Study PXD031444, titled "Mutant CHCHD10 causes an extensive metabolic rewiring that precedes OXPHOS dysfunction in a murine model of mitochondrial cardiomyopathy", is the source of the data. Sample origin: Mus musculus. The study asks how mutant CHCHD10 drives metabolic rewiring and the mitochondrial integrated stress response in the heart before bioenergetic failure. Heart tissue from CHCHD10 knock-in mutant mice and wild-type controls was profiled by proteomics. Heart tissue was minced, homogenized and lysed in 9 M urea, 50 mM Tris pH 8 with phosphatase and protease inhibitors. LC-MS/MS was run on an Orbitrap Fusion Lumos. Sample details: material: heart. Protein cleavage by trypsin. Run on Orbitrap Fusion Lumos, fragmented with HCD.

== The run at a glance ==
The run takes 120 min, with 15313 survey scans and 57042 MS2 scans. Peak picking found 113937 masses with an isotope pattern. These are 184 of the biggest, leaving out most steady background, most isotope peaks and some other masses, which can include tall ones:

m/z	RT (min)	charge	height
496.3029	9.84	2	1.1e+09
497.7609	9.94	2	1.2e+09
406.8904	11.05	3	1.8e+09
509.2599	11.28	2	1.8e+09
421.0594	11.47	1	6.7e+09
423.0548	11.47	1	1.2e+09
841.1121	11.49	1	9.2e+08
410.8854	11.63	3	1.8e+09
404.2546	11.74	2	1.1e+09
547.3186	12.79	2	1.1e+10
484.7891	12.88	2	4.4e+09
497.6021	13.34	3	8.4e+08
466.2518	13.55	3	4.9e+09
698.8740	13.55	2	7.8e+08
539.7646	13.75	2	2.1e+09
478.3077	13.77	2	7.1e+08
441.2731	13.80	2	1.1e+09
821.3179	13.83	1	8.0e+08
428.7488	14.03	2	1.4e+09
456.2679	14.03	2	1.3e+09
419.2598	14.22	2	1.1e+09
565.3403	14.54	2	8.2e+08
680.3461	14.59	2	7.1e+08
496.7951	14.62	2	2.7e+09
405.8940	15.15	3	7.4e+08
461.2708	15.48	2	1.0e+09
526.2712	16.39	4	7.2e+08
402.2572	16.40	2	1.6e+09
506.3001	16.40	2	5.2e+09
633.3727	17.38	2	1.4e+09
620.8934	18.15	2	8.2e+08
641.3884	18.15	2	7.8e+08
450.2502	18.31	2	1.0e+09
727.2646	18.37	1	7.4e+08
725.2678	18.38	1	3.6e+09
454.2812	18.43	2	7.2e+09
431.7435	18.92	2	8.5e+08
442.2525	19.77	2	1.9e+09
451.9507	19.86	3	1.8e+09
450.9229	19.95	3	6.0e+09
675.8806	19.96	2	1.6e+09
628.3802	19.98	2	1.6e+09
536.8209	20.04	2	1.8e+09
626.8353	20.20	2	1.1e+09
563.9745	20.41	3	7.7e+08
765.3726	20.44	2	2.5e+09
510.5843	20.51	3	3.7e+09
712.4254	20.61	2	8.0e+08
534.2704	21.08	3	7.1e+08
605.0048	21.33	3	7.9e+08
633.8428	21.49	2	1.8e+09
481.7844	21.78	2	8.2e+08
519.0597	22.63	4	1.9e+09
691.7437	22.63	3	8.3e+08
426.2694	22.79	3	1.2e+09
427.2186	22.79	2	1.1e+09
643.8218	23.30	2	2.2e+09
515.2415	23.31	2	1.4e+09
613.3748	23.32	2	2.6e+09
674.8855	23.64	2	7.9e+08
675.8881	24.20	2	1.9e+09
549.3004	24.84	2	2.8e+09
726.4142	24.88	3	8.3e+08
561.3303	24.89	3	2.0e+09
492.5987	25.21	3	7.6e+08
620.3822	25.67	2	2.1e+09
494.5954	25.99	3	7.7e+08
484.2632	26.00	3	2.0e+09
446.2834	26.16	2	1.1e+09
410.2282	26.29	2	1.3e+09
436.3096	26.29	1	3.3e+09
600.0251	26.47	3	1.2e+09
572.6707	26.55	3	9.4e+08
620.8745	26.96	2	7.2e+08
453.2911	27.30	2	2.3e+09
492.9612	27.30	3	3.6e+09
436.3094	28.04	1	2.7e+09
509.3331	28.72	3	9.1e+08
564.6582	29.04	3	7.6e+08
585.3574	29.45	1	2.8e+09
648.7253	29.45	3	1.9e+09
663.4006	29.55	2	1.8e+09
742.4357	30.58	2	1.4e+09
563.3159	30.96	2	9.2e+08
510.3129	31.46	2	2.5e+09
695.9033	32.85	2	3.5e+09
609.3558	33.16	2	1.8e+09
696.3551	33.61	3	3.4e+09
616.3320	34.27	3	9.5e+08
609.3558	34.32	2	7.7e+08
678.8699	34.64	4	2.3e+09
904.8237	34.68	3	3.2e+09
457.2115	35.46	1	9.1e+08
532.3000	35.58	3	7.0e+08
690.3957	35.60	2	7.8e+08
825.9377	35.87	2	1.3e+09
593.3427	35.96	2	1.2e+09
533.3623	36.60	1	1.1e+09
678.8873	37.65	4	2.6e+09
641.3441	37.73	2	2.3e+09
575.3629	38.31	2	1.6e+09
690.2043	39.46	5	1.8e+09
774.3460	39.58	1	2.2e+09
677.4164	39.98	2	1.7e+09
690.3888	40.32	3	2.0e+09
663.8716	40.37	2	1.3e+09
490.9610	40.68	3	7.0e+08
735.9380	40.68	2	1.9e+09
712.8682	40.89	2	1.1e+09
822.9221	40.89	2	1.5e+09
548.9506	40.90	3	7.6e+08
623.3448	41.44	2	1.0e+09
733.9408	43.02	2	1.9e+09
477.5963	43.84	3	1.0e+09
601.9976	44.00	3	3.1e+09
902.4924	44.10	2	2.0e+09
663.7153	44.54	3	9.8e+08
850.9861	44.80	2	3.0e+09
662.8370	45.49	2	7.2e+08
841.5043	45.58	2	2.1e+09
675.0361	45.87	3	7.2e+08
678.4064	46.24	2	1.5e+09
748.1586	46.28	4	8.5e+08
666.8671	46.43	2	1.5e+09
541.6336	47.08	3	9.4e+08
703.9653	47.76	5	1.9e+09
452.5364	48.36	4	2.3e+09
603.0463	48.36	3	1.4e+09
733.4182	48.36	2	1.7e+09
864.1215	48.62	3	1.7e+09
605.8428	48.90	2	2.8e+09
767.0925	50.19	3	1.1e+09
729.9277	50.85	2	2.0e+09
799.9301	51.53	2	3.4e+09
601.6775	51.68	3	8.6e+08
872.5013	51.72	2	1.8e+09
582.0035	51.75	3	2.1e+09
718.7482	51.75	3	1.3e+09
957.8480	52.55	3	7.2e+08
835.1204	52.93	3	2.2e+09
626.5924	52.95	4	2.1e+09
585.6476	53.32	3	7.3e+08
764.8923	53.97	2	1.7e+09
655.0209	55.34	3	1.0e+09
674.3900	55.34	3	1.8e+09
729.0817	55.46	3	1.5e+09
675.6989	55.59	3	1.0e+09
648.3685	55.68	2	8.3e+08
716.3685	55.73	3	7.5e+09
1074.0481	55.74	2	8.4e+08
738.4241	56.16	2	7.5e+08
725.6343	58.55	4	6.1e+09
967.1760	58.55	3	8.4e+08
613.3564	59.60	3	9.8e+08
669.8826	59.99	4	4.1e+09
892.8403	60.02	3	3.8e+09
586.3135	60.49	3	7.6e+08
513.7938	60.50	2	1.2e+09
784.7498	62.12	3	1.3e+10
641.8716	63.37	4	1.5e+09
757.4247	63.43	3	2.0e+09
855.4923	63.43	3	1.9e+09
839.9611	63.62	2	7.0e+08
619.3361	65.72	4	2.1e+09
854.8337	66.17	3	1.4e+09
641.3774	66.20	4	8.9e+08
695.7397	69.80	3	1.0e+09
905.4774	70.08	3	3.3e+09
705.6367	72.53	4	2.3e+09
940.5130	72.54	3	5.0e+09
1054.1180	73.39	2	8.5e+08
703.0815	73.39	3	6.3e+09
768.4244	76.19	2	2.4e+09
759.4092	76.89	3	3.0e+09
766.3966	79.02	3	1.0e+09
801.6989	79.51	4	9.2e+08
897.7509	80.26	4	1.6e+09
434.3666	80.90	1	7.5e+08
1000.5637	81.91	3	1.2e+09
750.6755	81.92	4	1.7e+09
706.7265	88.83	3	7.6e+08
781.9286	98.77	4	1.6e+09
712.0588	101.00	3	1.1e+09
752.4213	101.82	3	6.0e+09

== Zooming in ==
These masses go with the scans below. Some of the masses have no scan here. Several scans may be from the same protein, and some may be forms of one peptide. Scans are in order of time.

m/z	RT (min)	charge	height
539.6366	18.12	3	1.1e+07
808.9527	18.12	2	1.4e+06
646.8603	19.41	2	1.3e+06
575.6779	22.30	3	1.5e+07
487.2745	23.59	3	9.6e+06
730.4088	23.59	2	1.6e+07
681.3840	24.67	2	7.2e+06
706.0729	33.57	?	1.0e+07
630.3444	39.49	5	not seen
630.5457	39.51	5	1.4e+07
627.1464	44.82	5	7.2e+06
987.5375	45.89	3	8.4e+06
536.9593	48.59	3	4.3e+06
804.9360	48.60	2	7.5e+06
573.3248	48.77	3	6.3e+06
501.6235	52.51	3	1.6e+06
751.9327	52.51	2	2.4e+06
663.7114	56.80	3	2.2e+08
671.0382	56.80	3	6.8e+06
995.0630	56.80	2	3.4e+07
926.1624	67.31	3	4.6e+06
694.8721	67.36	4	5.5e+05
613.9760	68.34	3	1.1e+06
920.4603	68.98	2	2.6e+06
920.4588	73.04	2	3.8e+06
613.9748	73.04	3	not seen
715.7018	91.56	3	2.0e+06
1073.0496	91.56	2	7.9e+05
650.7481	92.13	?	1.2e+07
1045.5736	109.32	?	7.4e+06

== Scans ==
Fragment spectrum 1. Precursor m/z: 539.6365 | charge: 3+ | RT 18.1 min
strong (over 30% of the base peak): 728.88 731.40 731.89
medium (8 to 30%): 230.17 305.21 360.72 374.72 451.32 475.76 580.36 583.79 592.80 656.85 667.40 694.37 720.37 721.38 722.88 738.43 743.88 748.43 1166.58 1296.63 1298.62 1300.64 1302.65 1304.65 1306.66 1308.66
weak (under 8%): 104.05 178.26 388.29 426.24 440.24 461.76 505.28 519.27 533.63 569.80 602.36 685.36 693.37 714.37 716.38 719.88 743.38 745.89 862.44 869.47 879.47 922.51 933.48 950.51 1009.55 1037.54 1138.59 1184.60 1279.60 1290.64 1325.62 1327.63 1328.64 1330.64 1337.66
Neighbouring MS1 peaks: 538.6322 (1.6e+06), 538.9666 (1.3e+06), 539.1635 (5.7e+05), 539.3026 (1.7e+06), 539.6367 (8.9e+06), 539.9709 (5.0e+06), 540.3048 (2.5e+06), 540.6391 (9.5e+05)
Sequence: [TMTpro]-RASEMASEK[TMTpro]
Est. probability: 99%
Protein: Nebulette (Nebl, B7ZCI2)
Assigned peaks: 104.05 = immonium M | 305.21 = whole tag | 374.72 = b4 2+ | 440.24 = b5 2+ | 451.32 = y1 | 475.76 = b6 2+ | 519.27 = b7 2+ | 533.63 = precursor-H2O 3+ | 569.80 = y8-H2O 2+ | 580.36 = y2 | 583.79 = b8 2+ | 602.36 = b3-NH3 | 667.40 = y3 | 731.40 = b4-NH3 | 738.43 = y4 | 748.43 = b4 | 862.44 = b5-NH3 | 869.47 = y5 | 879.47 = b5 | 922.51 = a6 | 933.48 = b6-NH3 | 950.51 = b6 | 1009.55 = a7 | 1037.54 = b7 | 1138.59 = y8-H2O | 1166.58 = b8

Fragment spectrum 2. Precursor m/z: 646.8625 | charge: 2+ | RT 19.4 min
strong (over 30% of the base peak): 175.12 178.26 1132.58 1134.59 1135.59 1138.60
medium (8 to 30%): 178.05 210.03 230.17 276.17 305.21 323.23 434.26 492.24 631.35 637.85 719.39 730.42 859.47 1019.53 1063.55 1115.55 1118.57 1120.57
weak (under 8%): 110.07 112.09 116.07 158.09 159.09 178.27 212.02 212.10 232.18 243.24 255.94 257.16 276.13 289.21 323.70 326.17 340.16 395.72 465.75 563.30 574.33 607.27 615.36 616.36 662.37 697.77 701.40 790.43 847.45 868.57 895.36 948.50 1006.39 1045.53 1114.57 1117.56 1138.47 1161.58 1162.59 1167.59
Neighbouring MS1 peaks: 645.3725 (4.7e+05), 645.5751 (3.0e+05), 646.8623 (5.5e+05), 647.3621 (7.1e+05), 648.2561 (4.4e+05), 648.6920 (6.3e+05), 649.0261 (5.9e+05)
Sequence: [TMTpro]-EEVGAGTAVR
Est. probability: 99%
Protein: Nebulette (Nebl, B7ZCI2)
Assigned peaks: 112.09 = immonium R-NH3 | 158.09 = y1-NH3 | 175.12 = y1 | 257.16 = y2-NH3 | 305.21 = whole tag | 434.26 = b1 | 563.30 = b2 | 574.33 = y6 | 631.35 = y7 | 637.85 = precursor-H2O 2+ | 662.37 = b3 | 719.39 = b4 | 730.42 = y8 | 790.43 = b5 | 847.45 = b6 | 859.47 = y9 | 948.50 = b7 | 1019.53 = b8

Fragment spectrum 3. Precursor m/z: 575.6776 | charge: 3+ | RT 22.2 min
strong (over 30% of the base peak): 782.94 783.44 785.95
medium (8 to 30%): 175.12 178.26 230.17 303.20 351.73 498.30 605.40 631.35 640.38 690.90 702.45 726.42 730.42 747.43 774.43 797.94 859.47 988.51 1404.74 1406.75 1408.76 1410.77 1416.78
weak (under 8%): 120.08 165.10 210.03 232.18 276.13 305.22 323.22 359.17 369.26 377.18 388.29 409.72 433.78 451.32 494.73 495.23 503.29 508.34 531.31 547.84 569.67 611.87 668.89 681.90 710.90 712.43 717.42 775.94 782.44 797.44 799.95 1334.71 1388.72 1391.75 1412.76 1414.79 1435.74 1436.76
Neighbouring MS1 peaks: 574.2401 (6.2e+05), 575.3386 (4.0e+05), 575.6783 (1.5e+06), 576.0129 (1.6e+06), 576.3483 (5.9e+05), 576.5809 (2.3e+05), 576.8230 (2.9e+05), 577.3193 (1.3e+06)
Relative to scan 2, this peptide measures about 432.30 Da heavier. The peaks in common include scan 2's y1, y7, y8 and y9.
Sequence: [TMTpro]-K[TMTpro]EEVGAGTAVR
Est. probability: 99%
Protein: Nebulette (Nebl, B7ZCI2)
Assigned peaks: 175.12 = y1 | 305.22 = whole tag | 369.26 = b1 2+ | 433.78 = b2 2+ | 498.30 = b3 2+ | 503.29 = y5 | 547.84 = b4 2+ | 569.67 = precursor-H2O 3+ | 611.87 = b6 2+ | 631.35 = y7 | 640.38 = b7 2+ | 681.90 = b8-H2O 2+ | 690.90 = b8 2+ | 717.42 = b9-H2O 2+ | 726.42 = b9 2+ | 730.42 = y8 | 859.47 = y9 | 988.51 = y10

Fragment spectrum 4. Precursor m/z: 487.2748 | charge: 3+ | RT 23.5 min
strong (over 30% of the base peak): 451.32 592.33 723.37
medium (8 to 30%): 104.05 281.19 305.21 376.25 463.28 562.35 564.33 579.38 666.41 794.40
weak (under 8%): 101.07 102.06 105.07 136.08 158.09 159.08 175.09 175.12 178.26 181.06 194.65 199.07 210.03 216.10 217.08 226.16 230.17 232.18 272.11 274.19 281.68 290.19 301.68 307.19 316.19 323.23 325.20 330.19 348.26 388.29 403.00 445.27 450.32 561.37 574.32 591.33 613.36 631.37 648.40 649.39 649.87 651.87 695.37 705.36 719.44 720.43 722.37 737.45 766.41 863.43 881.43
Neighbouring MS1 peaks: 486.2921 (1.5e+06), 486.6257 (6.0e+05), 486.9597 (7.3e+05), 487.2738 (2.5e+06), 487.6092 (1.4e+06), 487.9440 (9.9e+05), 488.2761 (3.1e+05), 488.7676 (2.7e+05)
Sequence: [TMTpro]-ASEMASQK[TMTpro]
Est. probability: 99%
Protein: Nebulette (Nebl, B7ZCI2)
Assigned peaks: 101.07 = immonium Q | 102.06 = immonium E | 104.05 = immonium M | 159.08 = AS internal | 199.07 = SE-H2O internal | 216.10 = SQ internal | 217.08 = SE internal | 226.16 = y1 2+ | 281.68 = y2-NH3 2+ | 290.19 = y2 2+ | 305.21 = whole tag | 325.20 = y3-NH3 2+ | 348.26 = a1 | 376.25 = b1 | 445.27 = b2-H2O | 451.32 = y1 | 463.28 = b2 | 561.37 = y2-H2O | 562.35 = y2-NH3 | 564.33 = a3 | 574.32 = b3-H2O | 579.38 = y2 | 592.33 = b3 | 648.40 = y3-H2O | 649.39 = y3-NH3 | 666.41 = y3 | 695.37 = a4 | 705.36 = b4-H2O | 719.44 = y4-H2O | 720.43 = y4-NH3 | 723.37 = b4 | 737.45 = y4 | 766.41 = a5 | 794.40 = b5 | 863.43 = b6-H2O | 881.43 = b6

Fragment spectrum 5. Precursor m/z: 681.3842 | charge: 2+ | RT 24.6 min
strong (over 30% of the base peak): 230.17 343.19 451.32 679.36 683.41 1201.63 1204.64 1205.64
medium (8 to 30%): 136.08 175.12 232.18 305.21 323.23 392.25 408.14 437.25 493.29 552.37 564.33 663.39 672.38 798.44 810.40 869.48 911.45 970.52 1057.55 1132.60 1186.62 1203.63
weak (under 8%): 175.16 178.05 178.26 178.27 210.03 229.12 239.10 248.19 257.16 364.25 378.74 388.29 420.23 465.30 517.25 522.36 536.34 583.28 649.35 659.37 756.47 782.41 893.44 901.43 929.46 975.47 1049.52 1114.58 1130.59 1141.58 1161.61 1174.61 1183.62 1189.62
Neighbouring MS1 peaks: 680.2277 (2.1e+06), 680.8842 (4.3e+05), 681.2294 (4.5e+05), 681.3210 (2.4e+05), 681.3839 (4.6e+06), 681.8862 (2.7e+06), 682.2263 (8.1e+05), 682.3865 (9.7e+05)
Sequence: [TMTpro]-STADMTK[TMTpro]
Est. probability: 99%
Protein: Cytosol aminopeptidase (Lap3, Q9CPY7)
Assigned peaks: 305.21 = whole tag | 364.25 = a1 | 392.25 = b1 | 451.32 = y1 | 465.30 = a2 | 493.29 = b2 | 536.34 = a3 | 552.37 = y2 | 564.33 = b3 | 672.38 = precursor-H2O 2+ | 679.36 = b4 | 683.41 = y3 | 782.41 = a5 | 798.44 = y4 | 810.40 = b5 | 869.48 = y5 | 893.44 = b6-H2O | 911.45 = b6 | 970.52 = y6

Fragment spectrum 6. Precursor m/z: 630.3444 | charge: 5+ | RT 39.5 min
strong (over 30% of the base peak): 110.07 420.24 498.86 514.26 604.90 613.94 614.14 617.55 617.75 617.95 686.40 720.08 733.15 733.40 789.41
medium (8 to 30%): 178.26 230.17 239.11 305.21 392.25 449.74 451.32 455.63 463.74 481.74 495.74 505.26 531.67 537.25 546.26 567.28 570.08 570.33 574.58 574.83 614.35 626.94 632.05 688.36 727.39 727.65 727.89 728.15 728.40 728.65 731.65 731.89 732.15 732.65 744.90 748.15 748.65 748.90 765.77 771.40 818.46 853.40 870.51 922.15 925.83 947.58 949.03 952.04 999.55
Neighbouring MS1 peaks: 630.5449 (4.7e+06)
Sequence: [TMTpro]-DM[Oxidation]QGTHTYTAELDRPDIK[TMTpro]K[TMTpro]
Est. probability: 99%
Protein: Nebulette (Nebl, B7ZCI2)
Assigned peaks: 110.07 = immonium H | 305.21 = whole tag | 392.25 = a1 | 420.24 = b1 | 451.32 = y1 | 455.63 = y6 3+ | 495.74 = b6 2+ | 498.86 = y3 2+ | 514.26 = ELDR internal | 531.67 = y8 3+ | 537.25 = b7-H2O 2+ | 546.26 = b7 2+ | 567.28 = b2 | 604.90 = y5 2+ | 617.55 = precursor-CH4SO 5+ | 617.75 = precursor-CH4SO 5+ 13C | 617.95 = precursor-CH4SO 5+ 13C2 | 626.94 = precursor-NH3 5+ | 632.05 = y11 3+ | 686.40 = y12 3+ | 688.36 = b4-CH4SO | 720.08 = y13 3+ | 765.77 = y14 3+ | 789.41 = b5-CH4SO | 818.46 = y16 3+ | 853.40 = b5

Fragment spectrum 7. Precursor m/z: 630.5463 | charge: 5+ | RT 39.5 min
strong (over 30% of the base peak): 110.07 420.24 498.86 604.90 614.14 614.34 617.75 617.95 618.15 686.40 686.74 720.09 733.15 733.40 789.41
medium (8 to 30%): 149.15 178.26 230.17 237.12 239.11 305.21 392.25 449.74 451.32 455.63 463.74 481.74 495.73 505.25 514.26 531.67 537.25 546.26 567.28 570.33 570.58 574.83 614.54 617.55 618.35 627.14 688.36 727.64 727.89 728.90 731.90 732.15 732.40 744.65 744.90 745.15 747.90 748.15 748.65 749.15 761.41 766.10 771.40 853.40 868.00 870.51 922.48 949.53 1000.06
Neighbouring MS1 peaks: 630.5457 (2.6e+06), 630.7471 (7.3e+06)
Sequence: [TMTpro]-DM[Oxidation]QGTHTYTAELDRPDIK[TMTpro]K[TMTpro] as its M+1 isotope
Est. probability: 99%
Protein: Nebulette (Nebl, B7ZCI2)
Assigned peaks: 110.07 = immonium H | 305.21 = whole tag | 392.25 = a1 | 420.24 = b1 | 451.32 = y1 | 455.63 = y6 3+ | 495.73 = b6 2+ | 498.86 = y3 2+ | 514.26 = ELDR internal | 531.67 = y8 3+ | 537.25 = b7-H2O 2+ | 546.26 = b7 2+ | 567.28 = b2 | 604.90 = y5 2+ | 617.55 = precursor-CH4SO 5+ | 617.75 = precursor-CH4SO 5+ 13C | 617.95 = precursor-CH4SO 5+ 13C2 | 618.15 = precursor-CH4SO 5+ 13C3 | 686.40 = y12 3+ | 686.74 = y12 3+ 13C | 688.36 = b4-CH4SO | 720.09 = y13 3+ | 789.41 = b5-CH4SO | 853.40 = b5

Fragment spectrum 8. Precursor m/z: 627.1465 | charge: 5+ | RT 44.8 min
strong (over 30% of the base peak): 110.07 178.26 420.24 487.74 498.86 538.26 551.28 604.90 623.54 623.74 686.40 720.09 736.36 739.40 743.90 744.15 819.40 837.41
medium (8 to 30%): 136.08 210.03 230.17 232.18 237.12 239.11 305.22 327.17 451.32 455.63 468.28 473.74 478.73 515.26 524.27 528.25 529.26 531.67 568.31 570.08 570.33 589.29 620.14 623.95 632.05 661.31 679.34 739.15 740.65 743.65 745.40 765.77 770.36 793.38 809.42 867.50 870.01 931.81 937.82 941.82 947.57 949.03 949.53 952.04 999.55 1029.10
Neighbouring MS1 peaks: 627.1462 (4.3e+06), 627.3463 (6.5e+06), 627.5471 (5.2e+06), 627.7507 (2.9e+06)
Relative to scan 6, the neutral mass is about 15.99 Da lighter. The peaks in common include that scan's y3 2+, y5 2+, y6 3+, y8 3+, y11 3+, y12 3+, y13 3+ and y14 3+. Shifted by that mass, divided by the ion's charge: that scan's b2 to 551.28, b5 to 837.41, b6 2+ to 487.74, b7 2+ to 538.26.
Sequence: [TMTpro]-DMQGTHTYTAELDRPDIK[TMTpro]K[TMTpro]
Est. probability: 99%
Protein: Nebulette (Nebl, B7ZCI2)
Assigned peaks: 110.07 = immonium H | 136.08 = immonium Y | 239.11 = TH internal | 305.22 = whole tag | 420.24 = b1 | 451.32 = y1 | 455.63 = y6 3+ | 478.73 = b6-H2O 2+ | 487.74 = b6 2+ | 498.86 = y3 2+ | 529.26 = b7-H2O 2+ | 531.67 = y8 3+ | 538.26 = b7 2+ | 551.28 = b2 | 604.90 = y5 2+ | 623.54 = precursor-H2O 5+ | 623.74 = precursor-NH3 5+ | 623.95 = precursor-NH3 5+ 13C | 632.05 = y11 3+ | 661.31 = b9-H2O 2+ | 679.34 = b3 | 686.40 = y12 3+ | 720.09 = y13 3+ | 736.36 = b4 | 765.77 = y14 3+ | 770.36 = b11 2+ | 809.42 = a5 | 819.40 = b5-H2O | 837.41 = b5 | 947.57 = y11 2+ | 1029.10 = y12 2+

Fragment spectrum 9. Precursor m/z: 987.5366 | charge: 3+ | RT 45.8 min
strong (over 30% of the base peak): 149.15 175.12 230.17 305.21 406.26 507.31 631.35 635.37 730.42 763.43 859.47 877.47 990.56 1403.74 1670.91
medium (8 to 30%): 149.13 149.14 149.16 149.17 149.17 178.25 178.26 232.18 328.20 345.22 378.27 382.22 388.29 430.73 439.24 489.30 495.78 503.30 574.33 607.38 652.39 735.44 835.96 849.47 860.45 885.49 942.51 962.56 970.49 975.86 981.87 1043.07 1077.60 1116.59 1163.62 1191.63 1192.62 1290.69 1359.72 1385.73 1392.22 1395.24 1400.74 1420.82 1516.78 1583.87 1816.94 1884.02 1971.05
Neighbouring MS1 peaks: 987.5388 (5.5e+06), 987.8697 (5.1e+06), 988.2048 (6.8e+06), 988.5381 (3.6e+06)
Relative to scan 3, the neutral mass is about 1235.58 Da heavier. The peaks in common include that scan's y1, y5, y7, y8 and y9.
Sequence: [TMTpro]-TTQQNISNVSYK[TMTpro]EEVGAGTAVR
Est. probability: 99%
Protein: Nebulette (Nebl, B7ZCI2)
Assigned peaks: 175.12 = y1 | 305.21 = whole tag | 328.20 = y3-NH3 | 345.22 = y3 | 378.27 = a1 | 406.26 = b1 | 489.30 = b2-H2O | 503.30 = y5 | 507.31 = b2 | 574.33 = y6 | 607.38 = a3 | 631.35 = y7 | 635.37 = b3 | 730.42 = y8 | 735.44 = a4 | 763.43 = b4 | 835.96 = y13 2+ | 849.47 = a5 | 859.47 = y9 | 860.45 = b5-NH3 | 877.47 = b5 | 885.49 = y14 2+ | 942.51 = y15 2+ | 962.56 = a6 | 970.49 = y10-H2O | 981.87 = precursor-NH3 3+ | 990.56 = b6 | 1077.60 = b7 | 1163.62 = y19 2+ | 1191.63 = b8 | 1290.69 = b9 | 1359.72 = b10-H2O | 1420.82 = y11 | 1583.87 = y12 | 1670.91 = y13 | 1884.02 = y15 | 1971.05 = y16

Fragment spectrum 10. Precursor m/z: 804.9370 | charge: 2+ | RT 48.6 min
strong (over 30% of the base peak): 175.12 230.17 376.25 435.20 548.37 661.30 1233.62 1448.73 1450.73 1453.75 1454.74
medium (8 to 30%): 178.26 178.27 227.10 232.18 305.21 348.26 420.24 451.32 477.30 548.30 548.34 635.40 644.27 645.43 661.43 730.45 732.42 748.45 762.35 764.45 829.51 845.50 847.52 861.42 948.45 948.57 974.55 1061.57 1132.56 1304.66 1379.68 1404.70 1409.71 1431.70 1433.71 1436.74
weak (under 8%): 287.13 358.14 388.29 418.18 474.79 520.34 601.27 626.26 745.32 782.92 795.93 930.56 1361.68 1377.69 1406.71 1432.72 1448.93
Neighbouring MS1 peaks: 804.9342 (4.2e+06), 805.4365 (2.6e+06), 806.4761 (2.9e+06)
Sequence: [TMTpro]-ATALSVTPEMER
Est. probability: 99%
Protein: Nebulette (Nebl, B7ZCI2)
Assigned peaks: 175.12 = y1 | 287.13 = y2-NH3 | 305.21 = whole tag | 348.26 = a1 | 358.14 = PEM internal | 376.25 = b1 | 418.18 = y3-NH3 | 435.20 = y3 | 477.30 = b2 | 520.34 = a3 | 548.34 = b3 | 644.27 = y5-NH3 | 661.30 = y5 | 730.45 = b5-H2O | 745.32 = y6-NH3 | 748.45 = b5 | 762.35 = y6 | 795.93 = precursor-H2O 2+ | 829.51 = b6-H2O | 847.52 = b6 | 861.42 = y7 | 930.56 = b7-H2O | 948.45 = y8 | 948.57 = b7 | 1132.56 = y10 | 1233.62 = y11

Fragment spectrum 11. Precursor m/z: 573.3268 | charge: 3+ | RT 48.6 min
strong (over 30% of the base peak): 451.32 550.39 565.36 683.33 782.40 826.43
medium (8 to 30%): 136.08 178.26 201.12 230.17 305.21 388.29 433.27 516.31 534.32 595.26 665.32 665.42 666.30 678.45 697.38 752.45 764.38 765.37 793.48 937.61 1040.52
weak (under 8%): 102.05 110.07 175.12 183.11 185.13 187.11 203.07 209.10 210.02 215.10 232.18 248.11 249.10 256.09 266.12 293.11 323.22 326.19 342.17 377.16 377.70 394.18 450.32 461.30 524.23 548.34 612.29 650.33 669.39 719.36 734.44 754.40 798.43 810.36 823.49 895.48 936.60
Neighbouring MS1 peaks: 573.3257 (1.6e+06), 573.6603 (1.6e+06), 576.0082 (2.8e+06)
Sequence: QHQFAAVLASDVK[TMTpro]
Est. probability: 99%
Protein: Nebulette (Nebl, B7ZCI2)
Assigned peaks: 110.07 = immonium H | 185.13 = LA internal | 187.11 = DV-CO internal | 203.07 = SD internal | 215.10 = DV internal | 248.11 = b2-H2O | 249.10 = b2-NH3 | 266.12 = b2 | 305.21 = whole tag | 342.17 = b6 2+ | 377.16 = b3-NH3 | 394.18 = b3 | 451.32 = y1 | 524.23 = b4-NH3 | 550.39 = y2 | 595.26 = b5-NH3 | 612.29 = b5 | 665.32 = b6-H2O | 665.42 = y3 | 666.30 = b6-NH3 | 683.33 = b6 | 734.44 = y4-H2O | 752.45 = y4 | 754.40 = a7 | 764.38 = b7-H2O | 765.37 = b7-NH3 | 782.40 = b7 | 823.49 = y5 | 895.48 = b8

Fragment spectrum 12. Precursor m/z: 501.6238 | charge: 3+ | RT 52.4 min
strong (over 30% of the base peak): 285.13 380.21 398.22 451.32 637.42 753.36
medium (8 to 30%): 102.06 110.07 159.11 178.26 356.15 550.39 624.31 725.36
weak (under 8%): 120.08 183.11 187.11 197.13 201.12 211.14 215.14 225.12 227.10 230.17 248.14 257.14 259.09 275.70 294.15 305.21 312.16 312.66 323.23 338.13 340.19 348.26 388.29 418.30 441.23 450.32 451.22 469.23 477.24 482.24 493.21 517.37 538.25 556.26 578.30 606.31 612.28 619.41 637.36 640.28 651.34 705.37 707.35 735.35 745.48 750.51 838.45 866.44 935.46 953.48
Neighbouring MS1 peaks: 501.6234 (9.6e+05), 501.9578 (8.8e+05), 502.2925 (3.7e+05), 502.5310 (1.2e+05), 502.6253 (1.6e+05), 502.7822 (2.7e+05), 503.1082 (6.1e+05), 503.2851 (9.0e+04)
Sequence: HFLPEEISVK[TMTpro]
Est. probability: 99%
Protein: Heat shock protein beta-6 (Hspb6, Q5EBG6)
Assigned peaks: 102.06 = immonium E | 110.07 = immonium H | 120.08 = immonium F | 159.11 = SV-CO internal | 183.11 = IS-H2O internal | 187.11 = SV internal | 201.12 = IS internal | 211.14 = LP internal | 227.10 = PE internal | 248.14 = b4 2+ | 257.14 = a2 | 259.09 = EE internal | 275.70 = y2 2+ | 285.13 = b2 | 305.21 = whole tag | 312.66 = b5 2+ | 338.13 = PEE-H2O internal | 340.19 = LPE internal | 356.15 = PEE internal | 380.21 = b3-H2O | 398.22 = b3 | 451.32 = y1 | 469.23 = LPEE internal | 477.24 = b8 2+ | 550.39 = y2 | 556.26 = PEEIS internal | 606.31 = b5-H2O | 619.41 = y3-H2O | 624.31 = b5 | 637.42 = y3 | 725.36 = a6 | 735.35 = b6-H2O | 750.51 = y4 | 753.36 = b6 | 838.45 = a7 | 866.44 = b7 | 935.46 = b8-H2O | 953.48 = b8

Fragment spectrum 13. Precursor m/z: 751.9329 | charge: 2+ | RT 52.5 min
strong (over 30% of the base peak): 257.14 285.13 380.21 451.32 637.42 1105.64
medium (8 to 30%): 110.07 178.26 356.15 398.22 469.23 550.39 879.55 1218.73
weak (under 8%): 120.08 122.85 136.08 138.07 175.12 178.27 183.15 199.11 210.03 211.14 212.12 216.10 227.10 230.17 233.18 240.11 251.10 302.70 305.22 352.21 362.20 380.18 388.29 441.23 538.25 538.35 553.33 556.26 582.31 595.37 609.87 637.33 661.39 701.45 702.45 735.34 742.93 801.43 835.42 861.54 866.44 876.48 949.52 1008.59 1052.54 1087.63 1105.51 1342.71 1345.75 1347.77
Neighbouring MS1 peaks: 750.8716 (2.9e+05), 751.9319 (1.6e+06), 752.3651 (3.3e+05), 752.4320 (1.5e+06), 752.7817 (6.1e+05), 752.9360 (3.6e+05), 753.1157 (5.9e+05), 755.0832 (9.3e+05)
The same neutral mass as scan 12, in a different charge state and at about the same time. The peaks in common include that scan's b2, b3, b7, y1, y2 and y3.
Sequence: HFLPEEISVK[TMTpro]
Est. probability: 99%
Protein: Heat shock protein beta-6 (Hspb6, Q5EBG6)
Assigned peaks: 110.07 = immonium H | 120.08 = immonium F | 183.15 = LP-CO internal | 199.11 = PE-CO internal | 211.14 = LP internal | 227.10 = PE internal | 257.14 = a2 | 285.13 = b2 | 305.22 = whole tag | 356.15 = PEE internal | 380.21 = b3-H2O | 398.22 = b3 | 451.32 = y1 | 469.23 = LPEE internal | 550.39 = y2 | 553.33 = y7 2+ | 556.26 = PEEIS internal | 609.87 = y8 2+ | 637.42 = y3 | 735.34 = b6-H2O | 742.93 = precursor-H2O 2+ | 861.54 = y5-H2O | 866.44 = b7 | 879.55 = y5 | 1008.59 = y6 | 1052.54 = b9 | 1087.63 = y7-H2O | 1105.64 = y7 | 1218.73 = y8

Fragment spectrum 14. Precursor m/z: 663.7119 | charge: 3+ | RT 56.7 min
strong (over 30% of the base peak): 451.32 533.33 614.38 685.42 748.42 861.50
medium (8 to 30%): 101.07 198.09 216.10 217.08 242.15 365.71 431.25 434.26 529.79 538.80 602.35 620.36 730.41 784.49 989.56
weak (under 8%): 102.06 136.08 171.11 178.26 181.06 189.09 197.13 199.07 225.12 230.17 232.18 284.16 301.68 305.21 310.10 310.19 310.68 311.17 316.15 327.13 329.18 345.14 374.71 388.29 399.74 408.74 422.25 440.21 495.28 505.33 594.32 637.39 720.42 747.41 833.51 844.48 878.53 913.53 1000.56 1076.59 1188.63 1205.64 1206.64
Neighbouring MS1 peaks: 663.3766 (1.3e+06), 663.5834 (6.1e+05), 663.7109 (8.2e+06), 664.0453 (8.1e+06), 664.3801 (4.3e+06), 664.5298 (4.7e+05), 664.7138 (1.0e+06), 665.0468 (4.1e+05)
Sequence: [TMTpro]-EVSQLQSEVAYK[TMTpro]
Est. probability: 99%
Protein: Nebulette (Nebl, B7ZCI2)
Assigned peaks: 101.07 = immonium Q | 102.06 = immonium E | 136.08 = immonium Y | 171.11 = VA internal | 189.09 = SE-CO internal | 198.09 = SQ-H2O internal | 199.07 = SE-H2O internal | 216.10 = SQ internal | 217.08 = SE internal | 242.15 = QL internal | 305.21 = whole tag | 311.17 = SQL-H2O internal | 316.15 = SEV internal | 327.13 = QSE-H2O internal | 329.18 = SQL internal | 345.14 = QSE internal | 434.26 = b1 | 451.32 = y1 | 505.33 = a2 | 533.33 = b2 | 602.35 = b3-H2O | 614.38 = y2 | 620.36 = b3 | 685.42 = y3 | 720.42 = a4 | 730.41 = b4-H2O | 748.42 = b4 | 784.49 = y4 | 833.51 = a5 | 844.48 = b5-NH3 | 861.50 = b5 | 913.53 = y5 | 989.56 = b6 | 1000.56 = y6 | 1076.59 = b7 | 1205.64 = b8 | 1206.64 = b8 13C

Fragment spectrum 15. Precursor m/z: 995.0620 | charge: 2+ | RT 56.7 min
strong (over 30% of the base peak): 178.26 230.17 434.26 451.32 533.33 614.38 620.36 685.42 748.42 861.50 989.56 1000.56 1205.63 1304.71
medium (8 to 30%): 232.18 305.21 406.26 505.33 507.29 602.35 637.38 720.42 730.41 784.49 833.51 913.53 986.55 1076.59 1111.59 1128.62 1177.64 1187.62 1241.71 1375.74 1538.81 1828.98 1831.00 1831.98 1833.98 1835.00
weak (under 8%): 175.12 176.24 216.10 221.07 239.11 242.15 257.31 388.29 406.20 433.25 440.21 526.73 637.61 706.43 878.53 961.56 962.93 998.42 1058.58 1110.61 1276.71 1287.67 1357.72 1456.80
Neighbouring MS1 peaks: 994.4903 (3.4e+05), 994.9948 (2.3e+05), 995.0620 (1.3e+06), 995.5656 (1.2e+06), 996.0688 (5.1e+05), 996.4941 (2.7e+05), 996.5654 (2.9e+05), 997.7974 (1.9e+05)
Same neutral mass as scan 14, at another charge and at about the same time. Recurring here: scan 14's b7, b8, y1, y2, y3, y4, y5 and y6.
Sequence: [TMTpro]-EVSQLQSEVAYK[TMTpro]
Est. probability: 99%
Protein: Nebulette (Nebl, B7ZCI2)
Assigned peaks: 216.10 = SQ internal | 242.15 = QL internal | 305.21 = whole tag | 406.26 = a1 | 434.26 = b1 | 451.32 = y1 | 505.33 = a2 | 533.33 = b2 | 602.35 = b3-H2O | 614.38 = y2 | 620.36 = b3 | 685.42 = y3 | 720.42 = a4 | 730.41 = b4-H2O | 748.42 = b4 | 784.49 = y4 | 833.51 = a5 | 861.50 = b5 | 913.53 = y5 | 961.56 = a6 | 986.55 = precursor-NH3 2+ | 989.56 = b6 | 1000.56 = y6 | 1058.58 = b7-H2O | 1076.59 = b7 | 1110.61 = y7-H2O | 1111.59 = y7-NH3 | 1128.62 = y7 | 1177.64 = a8 | 1187.62 = b8-H2O | 1205.63 = b8 | 1241.71 = y8 | 1276.71 = a9 | 1287.67 = b9-NH3 | 1304.71 = b9 | 1357.72 = b10-H2O | 1375.74 = b10 | 1456.80 = y10 | 1538.81 = b11

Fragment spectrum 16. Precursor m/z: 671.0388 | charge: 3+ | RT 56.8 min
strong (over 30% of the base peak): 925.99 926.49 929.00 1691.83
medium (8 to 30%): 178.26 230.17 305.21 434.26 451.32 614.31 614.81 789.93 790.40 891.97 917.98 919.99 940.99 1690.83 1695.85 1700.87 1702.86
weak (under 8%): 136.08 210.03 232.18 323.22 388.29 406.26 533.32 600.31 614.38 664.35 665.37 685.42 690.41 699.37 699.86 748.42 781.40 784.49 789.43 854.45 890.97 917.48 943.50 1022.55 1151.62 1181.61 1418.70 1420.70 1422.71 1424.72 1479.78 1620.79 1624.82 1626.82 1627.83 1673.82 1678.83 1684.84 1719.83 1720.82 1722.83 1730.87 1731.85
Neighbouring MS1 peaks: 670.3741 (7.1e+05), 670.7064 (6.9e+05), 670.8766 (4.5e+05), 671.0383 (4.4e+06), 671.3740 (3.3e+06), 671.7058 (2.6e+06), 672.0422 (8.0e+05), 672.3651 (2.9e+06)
Sequence: [TMTpro]-EVSQLQSEVAYK[TMTpro] and a sodium ion in place of a proton (+21.982 Da), position not fixed by the fragments
Est. probability: 40%
Protein: Nebulette (Nebl, B7ZCI2), if the peptide is right
Assigned peaks: 136.08 = immonium Y | 305.21 = whole tag | 406.26 = a1 | 434.26 = b1 | 451.32 = y1 | 533.32 = b2 | 614.38 = y2 | 665.37 = precursor-NH3 3+ | 685.42 = y3 | 748.42 = b4 | 784.49 = y4 | 789.43 = y11 2+ | 1022.55 = y6

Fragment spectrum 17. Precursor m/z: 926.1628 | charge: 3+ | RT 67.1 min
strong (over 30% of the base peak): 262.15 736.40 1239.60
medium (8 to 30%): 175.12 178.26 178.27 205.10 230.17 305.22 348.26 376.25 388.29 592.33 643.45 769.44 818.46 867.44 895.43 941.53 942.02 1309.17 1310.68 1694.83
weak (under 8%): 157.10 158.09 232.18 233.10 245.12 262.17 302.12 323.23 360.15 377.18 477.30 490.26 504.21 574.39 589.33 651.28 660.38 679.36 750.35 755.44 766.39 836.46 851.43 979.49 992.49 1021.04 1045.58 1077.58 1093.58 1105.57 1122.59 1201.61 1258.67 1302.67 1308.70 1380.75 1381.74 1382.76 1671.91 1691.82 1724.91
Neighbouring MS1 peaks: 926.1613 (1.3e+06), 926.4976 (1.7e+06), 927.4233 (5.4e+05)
Sequence: [TMTpro]-ATDSSEPLK[TMTpro]PYQDFVIDSR
Est. probability: 99%
Protein: CCA tRNA nucleotidyltransferase 1, mitochondrial (Trnt1, Q8K1J6)
Assigned peaks: 158.09 = y1-NH3 | 175.12 = y1 | 245.12 = y2-NH3 | 262.15 = y2 | 305.22 = whole tag | 348.26 = a1 | 360.15 = y3-NH3 | 376.25 = b1 | 377.18 = y3 | 477.30 = b2 | 490.26 = y4 | 504.21 = PYQD internal | 589.33 = y5 | 592.33 = b3 | 643.45 = PLK[TMTpro] internal | 651.28 = PYQDF internal | 679.36 = b4 | 736.40 = y6 | 750.35 = PYQDFV internal | 766.39 = b5 | 769.44 = b9 2+ | 836.46 = y11 2+ | 851.43 = y7 | 867.44 = a6 | 895.43 = b6 | 941.53 = y13 2+ | 942.02 = y13 2+ 13C | 979.49 = y8 | 992.49 = b7 | 1021.04 = b13 2+ | 1077.58 = a8 | 1105.57 = b8 | 1239.60 = y10 | 1671.91 = y11

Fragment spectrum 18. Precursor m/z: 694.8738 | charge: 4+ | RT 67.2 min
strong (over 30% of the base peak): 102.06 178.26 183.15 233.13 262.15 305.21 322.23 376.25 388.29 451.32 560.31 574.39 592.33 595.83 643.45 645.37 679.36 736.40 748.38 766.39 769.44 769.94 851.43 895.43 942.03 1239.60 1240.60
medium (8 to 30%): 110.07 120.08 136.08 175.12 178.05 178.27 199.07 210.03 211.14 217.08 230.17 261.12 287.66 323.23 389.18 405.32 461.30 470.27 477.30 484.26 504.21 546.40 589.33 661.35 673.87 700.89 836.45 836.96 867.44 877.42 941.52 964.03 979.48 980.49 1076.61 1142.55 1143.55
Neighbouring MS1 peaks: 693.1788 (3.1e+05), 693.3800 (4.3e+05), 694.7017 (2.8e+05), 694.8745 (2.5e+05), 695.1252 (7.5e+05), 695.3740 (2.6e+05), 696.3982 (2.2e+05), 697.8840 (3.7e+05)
The same neutral mass as scan 17, at another charge and at about the same time. Recurring here: that scan's y2, y5, y6, y7, y8, y10, y11 2+ and y13 2+.
Sequence: [TMTpro]-ATDSSEPLK[TMTpro]PYQDFVIDSR
Est. probability: 99%
Protein: CCA tRNA nucleotidyltransferase 1, mitochondrial (Trnt1, Q8K1J6)
Assigned peaks: 102.06 = immonium E | 120.08 = immonium F | 136.08 = immonium Y | 175.12 = y1 | 262.15 = y2 | 305.21 = whole tag | 376.25 = b1 | 389.18 = PYQ internal | 477.30 = b2 | 504.21 = PYQD internal | 589.33 = y5 | 592.33 = b3 | 643.45 = PLK[TMTpro] internal | 661.35 = b4-H2O | 679.36 = b4 | 736.40 = y6 | 748.38 = b5-H2O | 766.39 = b5 | 769.44 = b9 2+ | 769.94 = b9 2+ 13C | 836.45 = y11 2+ | 836.96 = y11 2+ 13C | 851.43 = y7 | 867.44 = a6 | 877.42 = b6-H2O | 895.43 = b6 | 941.52 = y13 2+ | 979.48 = y8 | 1142.55 = y9 | 1239.60 = y10 | 1240.60 = y10 13C

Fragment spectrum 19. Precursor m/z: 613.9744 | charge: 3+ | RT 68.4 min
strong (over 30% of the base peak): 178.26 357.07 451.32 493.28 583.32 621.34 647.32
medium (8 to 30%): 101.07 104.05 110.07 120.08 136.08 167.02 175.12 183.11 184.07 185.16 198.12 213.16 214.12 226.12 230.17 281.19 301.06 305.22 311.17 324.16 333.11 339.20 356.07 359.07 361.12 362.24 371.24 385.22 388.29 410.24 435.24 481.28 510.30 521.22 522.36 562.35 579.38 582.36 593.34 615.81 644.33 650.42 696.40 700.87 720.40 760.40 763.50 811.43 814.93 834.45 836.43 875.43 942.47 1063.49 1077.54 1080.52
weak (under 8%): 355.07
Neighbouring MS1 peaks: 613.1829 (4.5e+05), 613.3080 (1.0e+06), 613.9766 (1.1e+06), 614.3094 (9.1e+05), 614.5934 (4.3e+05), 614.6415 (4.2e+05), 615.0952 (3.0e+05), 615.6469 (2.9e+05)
Sequence: [TMTpro]-GMQVNMDIPDM[Oxidation]LR
Est. probability: 99%
Protein: Nebulette (Nebl, B7ZCI2)
Assigned peaks: 101.07 = immonium Q | 104.05 = immonium M | 175.12 = y1 | 305.22 = whole tag | 324.16 = y5 2+ | 361.12 = NMD internal | 362.24 = b1 | 371.24 = y3-CH4SO | 435.24 = y3 | 493.28 = b2 | 583.32 = y5-CH4SO | 593.34 = a3 | 621.34 = b3 | 647.32 = y5 | 696.40 = y6-CH4SO | 720.40 = b4 | 760.40 = y6 | 811.43 = y7-CH4SO | 834.45 = b5 | 875.43 = y7 | 942.47 = y8-CH4SO | 1063.49 = b7-NH3 | 1080.52 = b7

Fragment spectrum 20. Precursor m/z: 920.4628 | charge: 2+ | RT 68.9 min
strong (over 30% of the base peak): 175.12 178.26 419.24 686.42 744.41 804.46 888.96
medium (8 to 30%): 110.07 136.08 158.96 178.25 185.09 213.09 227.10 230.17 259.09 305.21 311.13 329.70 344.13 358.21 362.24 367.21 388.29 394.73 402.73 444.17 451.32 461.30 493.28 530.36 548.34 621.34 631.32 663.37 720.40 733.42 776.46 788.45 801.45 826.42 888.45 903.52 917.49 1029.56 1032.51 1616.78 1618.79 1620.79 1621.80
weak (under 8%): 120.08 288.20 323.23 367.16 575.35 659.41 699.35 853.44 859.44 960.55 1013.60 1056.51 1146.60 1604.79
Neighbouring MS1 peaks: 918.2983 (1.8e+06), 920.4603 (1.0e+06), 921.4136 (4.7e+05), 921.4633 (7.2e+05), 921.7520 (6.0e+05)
Same neutral mass as scan 19, at another charge. A modification may sit on another residue here, which would move the fragments between the two sites. Shared peaks include that scan's b1, b2, b3, b4 and y1.
Sequence: [TMTpro]-GMQVNM[Oxidation]DIPDMLR
Est. probability: 99%
Protein: Nebulette (Nebl, B7ZCI2)
Assigned peaks: 175.12 = y1 | 288.20 = y2 | 305.21 = whole tag | 362.24 = b1 | 419.24 = y3 | 493.28 = b2 | 621.34 = b3 | 631.32 = y5 | 720.40 = b4 | 744.41 = y6 | 859.44 = y7 | 888.45 = precursor-CH4SO 2+ | 917.49 = b6-CH4SO | 1032.51 = b7-CH4SO

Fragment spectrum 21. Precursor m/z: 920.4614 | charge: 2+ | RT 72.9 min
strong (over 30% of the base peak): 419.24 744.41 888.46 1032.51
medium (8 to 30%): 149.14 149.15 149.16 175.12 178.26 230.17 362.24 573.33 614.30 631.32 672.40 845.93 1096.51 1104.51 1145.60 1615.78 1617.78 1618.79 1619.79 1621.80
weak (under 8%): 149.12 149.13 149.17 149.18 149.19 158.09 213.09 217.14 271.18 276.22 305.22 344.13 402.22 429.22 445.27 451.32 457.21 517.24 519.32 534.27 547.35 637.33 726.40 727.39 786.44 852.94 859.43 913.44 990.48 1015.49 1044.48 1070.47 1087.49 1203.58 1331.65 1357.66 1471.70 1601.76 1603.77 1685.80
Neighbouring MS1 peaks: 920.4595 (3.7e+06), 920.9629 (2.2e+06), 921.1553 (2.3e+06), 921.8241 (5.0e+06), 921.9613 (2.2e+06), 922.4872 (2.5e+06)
The same precursor as scan 20, but 4 min later. A modification may sit on another residue here, which would move the fragments between the two sites. Recurring here: that scan's b1, y1, y3, y5, y6 and y7.
Sequence: [TMTpro]-GM[Oxidation]QVNMDIPDMLR
Est. probability: 99%
Protein: Nebulette (Nebl, B7ZCI2)
Assigned peaks: 158.09 = y1-NH3 | 175.12 = y1 | 213.09 = PD internal | 271.18 = y2-NH3 | 305.22 = whole tag | 344.13 = PDM internal | 362.24 = b1 | 402.22 = y3-NH3 | 419.24 = y3 | 445.27 = b2-CH4SO | 457.21 = MDIP internal | 517.24 = y4-NH3 | 534.27 = y4 | 573.33 = b3-CH4SO | 614.30 = y5-NH3 | 631.32 = y5 | 637.33 = b3 | 672.40 = b4-CH4SO | 726.40 = y6-H2O | 727.39 = y6-NH3 | 744.41 = y6 | 786.44 = b5-CH4SO | 859.43 = y7 | 888.46 = precursor-CH4SO 2+ | 990.48 = y8 | 1032.51 = b7-CH4SO | 1087.49 = y9-NH3 | 1096.51 = b7 | 1104.51 = y9 | 1145.60 = b8-CH4SO | 1203.58 = y10 | 1331.65 = y11

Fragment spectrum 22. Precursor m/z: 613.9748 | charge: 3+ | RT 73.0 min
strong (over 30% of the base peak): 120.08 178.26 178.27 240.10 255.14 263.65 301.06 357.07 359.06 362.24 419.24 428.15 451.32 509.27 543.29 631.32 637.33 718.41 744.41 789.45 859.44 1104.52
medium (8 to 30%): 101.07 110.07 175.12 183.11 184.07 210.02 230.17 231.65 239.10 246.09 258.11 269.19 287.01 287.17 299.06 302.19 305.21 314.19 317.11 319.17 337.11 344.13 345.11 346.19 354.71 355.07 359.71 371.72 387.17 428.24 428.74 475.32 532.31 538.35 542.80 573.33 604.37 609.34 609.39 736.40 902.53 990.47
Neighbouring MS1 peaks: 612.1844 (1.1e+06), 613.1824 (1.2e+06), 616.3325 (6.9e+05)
Same neutral mass as scan 21, in a different charge state and at about the same time. The peaks in common include that scan's b3, y1, y3, y5, y6, y7, y8 and y9.
Sequence: [TMTpro]-GM[Oxidation]QVNMDIPDMLR
Est. probability: 99%
Protein: Nebulette (Nebl, B7ZCI2)
Assigned peaks: 101.07 = immonium Q | 175.12 = y1 | 305.21 = whole tag | 344.13 = PDM internal | 362.24 = b1 | 419.24 = y3 | 509.27 = b2 | 573.33 = b3-CH4SO | 609.34 = a3 | 631.32 = y5 | 637.33 = b3 | 736.40 = b4 | 744.41 = y6 | 859.44 = y7 | 990.47 = y8 | 1104.52 = y9

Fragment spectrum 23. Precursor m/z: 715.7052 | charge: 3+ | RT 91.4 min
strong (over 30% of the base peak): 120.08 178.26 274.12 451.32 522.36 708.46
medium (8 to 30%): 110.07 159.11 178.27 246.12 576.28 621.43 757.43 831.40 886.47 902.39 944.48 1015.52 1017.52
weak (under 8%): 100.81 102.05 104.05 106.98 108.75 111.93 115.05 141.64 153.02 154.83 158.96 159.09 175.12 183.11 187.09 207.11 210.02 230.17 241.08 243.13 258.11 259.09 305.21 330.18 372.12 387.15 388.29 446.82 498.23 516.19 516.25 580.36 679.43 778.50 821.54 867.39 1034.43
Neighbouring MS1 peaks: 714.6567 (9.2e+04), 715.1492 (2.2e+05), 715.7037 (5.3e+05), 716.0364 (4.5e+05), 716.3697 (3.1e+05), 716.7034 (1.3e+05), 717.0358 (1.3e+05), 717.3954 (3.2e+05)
Sequence: SWIEEQEMGSFLSVAK[TMTpro]
Est. probability: 90%
Protein: Cytosol aminopeptidase (Lap3, Q9CPY7)
Assigned peaks: 102.05 = immonium E | 104.05 = immonium M | 120.08 = immonium F | 159.09 = immonium W | 241.08 = EE-H2O internal | 243.13 = IE internal | 246.12 = a2 | 258.11 = EQ internal | 259.09 = EE internal | 274.12 = b2 | 305.21 = whole tag | 387.15 = EEQ internal | 451.32 = y1 | 498.23 = b4-H2O | 516.19 = EEQE internal | 516.25 = b4 | 522.36 = y2 | 621.43 = y3 | 708.46 = y4 | 821.54 = y5 | 902.39 = b7

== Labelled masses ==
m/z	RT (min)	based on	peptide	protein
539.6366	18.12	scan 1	[TMTpro]-RASEMASEK[TMTpro]	Nebl
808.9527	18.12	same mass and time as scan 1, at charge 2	[TMTpro]-RASEMASEK[TMTpro]	Nebl
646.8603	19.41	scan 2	[TMTpro]-EEVGAGTAVR	Nebl
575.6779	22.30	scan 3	[TMTpro]-K[TMTpro]EEVGAGTAVR	Nebl
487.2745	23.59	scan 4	[TMTpro]-ASEMASQK[TMTpro]	Nebl
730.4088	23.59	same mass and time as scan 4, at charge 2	[TMTpro]-ASEMASQK[TMTpro]	Nebl
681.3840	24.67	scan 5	[TMTpro]-STADMTK[TMTpro]	Lap3
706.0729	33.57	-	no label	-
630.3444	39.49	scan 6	[TMTpro]-DM[Oxidation]QGTHTYTAELDRPDIK[TMTpro]K[TMTpro]	Nebl
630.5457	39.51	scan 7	[TMTpro]-DM[Oxidation]QGTHTYTAELDRPDIK[TMTpro]K[TMTpro] as its M+1 isotope	Nebl
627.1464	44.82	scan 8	[TMTpro]-DMQGTHTYTAELDRPDIK[TMTpro]K[TMTpro]	Nebl
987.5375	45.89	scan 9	[TMTpro]-TTQQNISNVSYK[TMTpro]EEVGAGTAVR	Nebl
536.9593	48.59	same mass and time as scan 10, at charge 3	[TMTpro]-ATALSVTPEMER	Nebl
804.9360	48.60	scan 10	[TMTpro]-ATALSVTPEMER	Nebl
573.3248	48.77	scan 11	QHQFAAVLASDVK[TMTpro]	Nebl
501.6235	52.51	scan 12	HFLPEEISVK[TMTpro]	Hspb6
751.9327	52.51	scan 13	HFLPEEISVK[TMTpro]	Hspb6
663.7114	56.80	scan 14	[TMTpro]-EVSQLQSEVAYK[TMTpro]	Nebl
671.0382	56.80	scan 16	[TMTpro]-EVSQLQSEVAYK[TMTpro] and a sodium ion in place of a proton (+21.982 Da), position not fixed by the fragments (only a guess)	Nebl, if the peptide is right
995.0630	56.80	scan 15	[TMTpro]-EVSQLQSEVAYK[TMTpro]	Nebl
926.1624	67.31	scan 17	[TMTpro]-ATDSSEPLK[TMTpro]PYQDFVIDSR	Trnt1
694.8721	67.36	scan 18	[TMTpro]-ATDSSEPLK[TMTpro]PYQDFVIDSR	Trnt1
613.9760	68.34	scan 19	[TMTpro]-GMQVNMDIPDM[Oxidation]LR	Nebl
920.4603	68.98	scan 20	[TMTpro]-GMQVNM[Oxidation]DIPDMLR	Nebl
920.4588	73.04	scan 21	[TMTpro]-GM[Oxidation]QVNMDIPDMLR	Nebl
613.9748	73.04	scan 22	[TMTpro]-GM[Oxidation]QVNMDIPDMLR	Nebl
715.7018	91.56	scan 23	SWIEEQEMGSFLSVAK[TMTpro]	Lap3
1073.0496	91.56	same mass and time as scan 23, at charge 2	SWIEEQEMGSFLSVAK[TMTpro]	Lap3
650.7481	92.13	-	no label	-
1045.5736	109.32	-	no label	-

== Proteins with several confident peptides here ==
- Scans 1, 2, 3, 4, 6, 7, 8, 9, 10, 11, 14, 15, 19, 20, 21 and 22: 10 peptides of Nebulette (Nebl, B7ZCI2). These scans cover residues 116-127, 166-184, 256-268, 439-447, 514-521, 535-547, 585-606 and 726-737 of its 1014 residues. Scan 16 may belong here too.
- Scans 5 and 23: 2 peptides of Cytosol aminopeptidase (Lap3, Q9CPY7). These scans cover residues 28-34 and 238-253 of its 519 residues.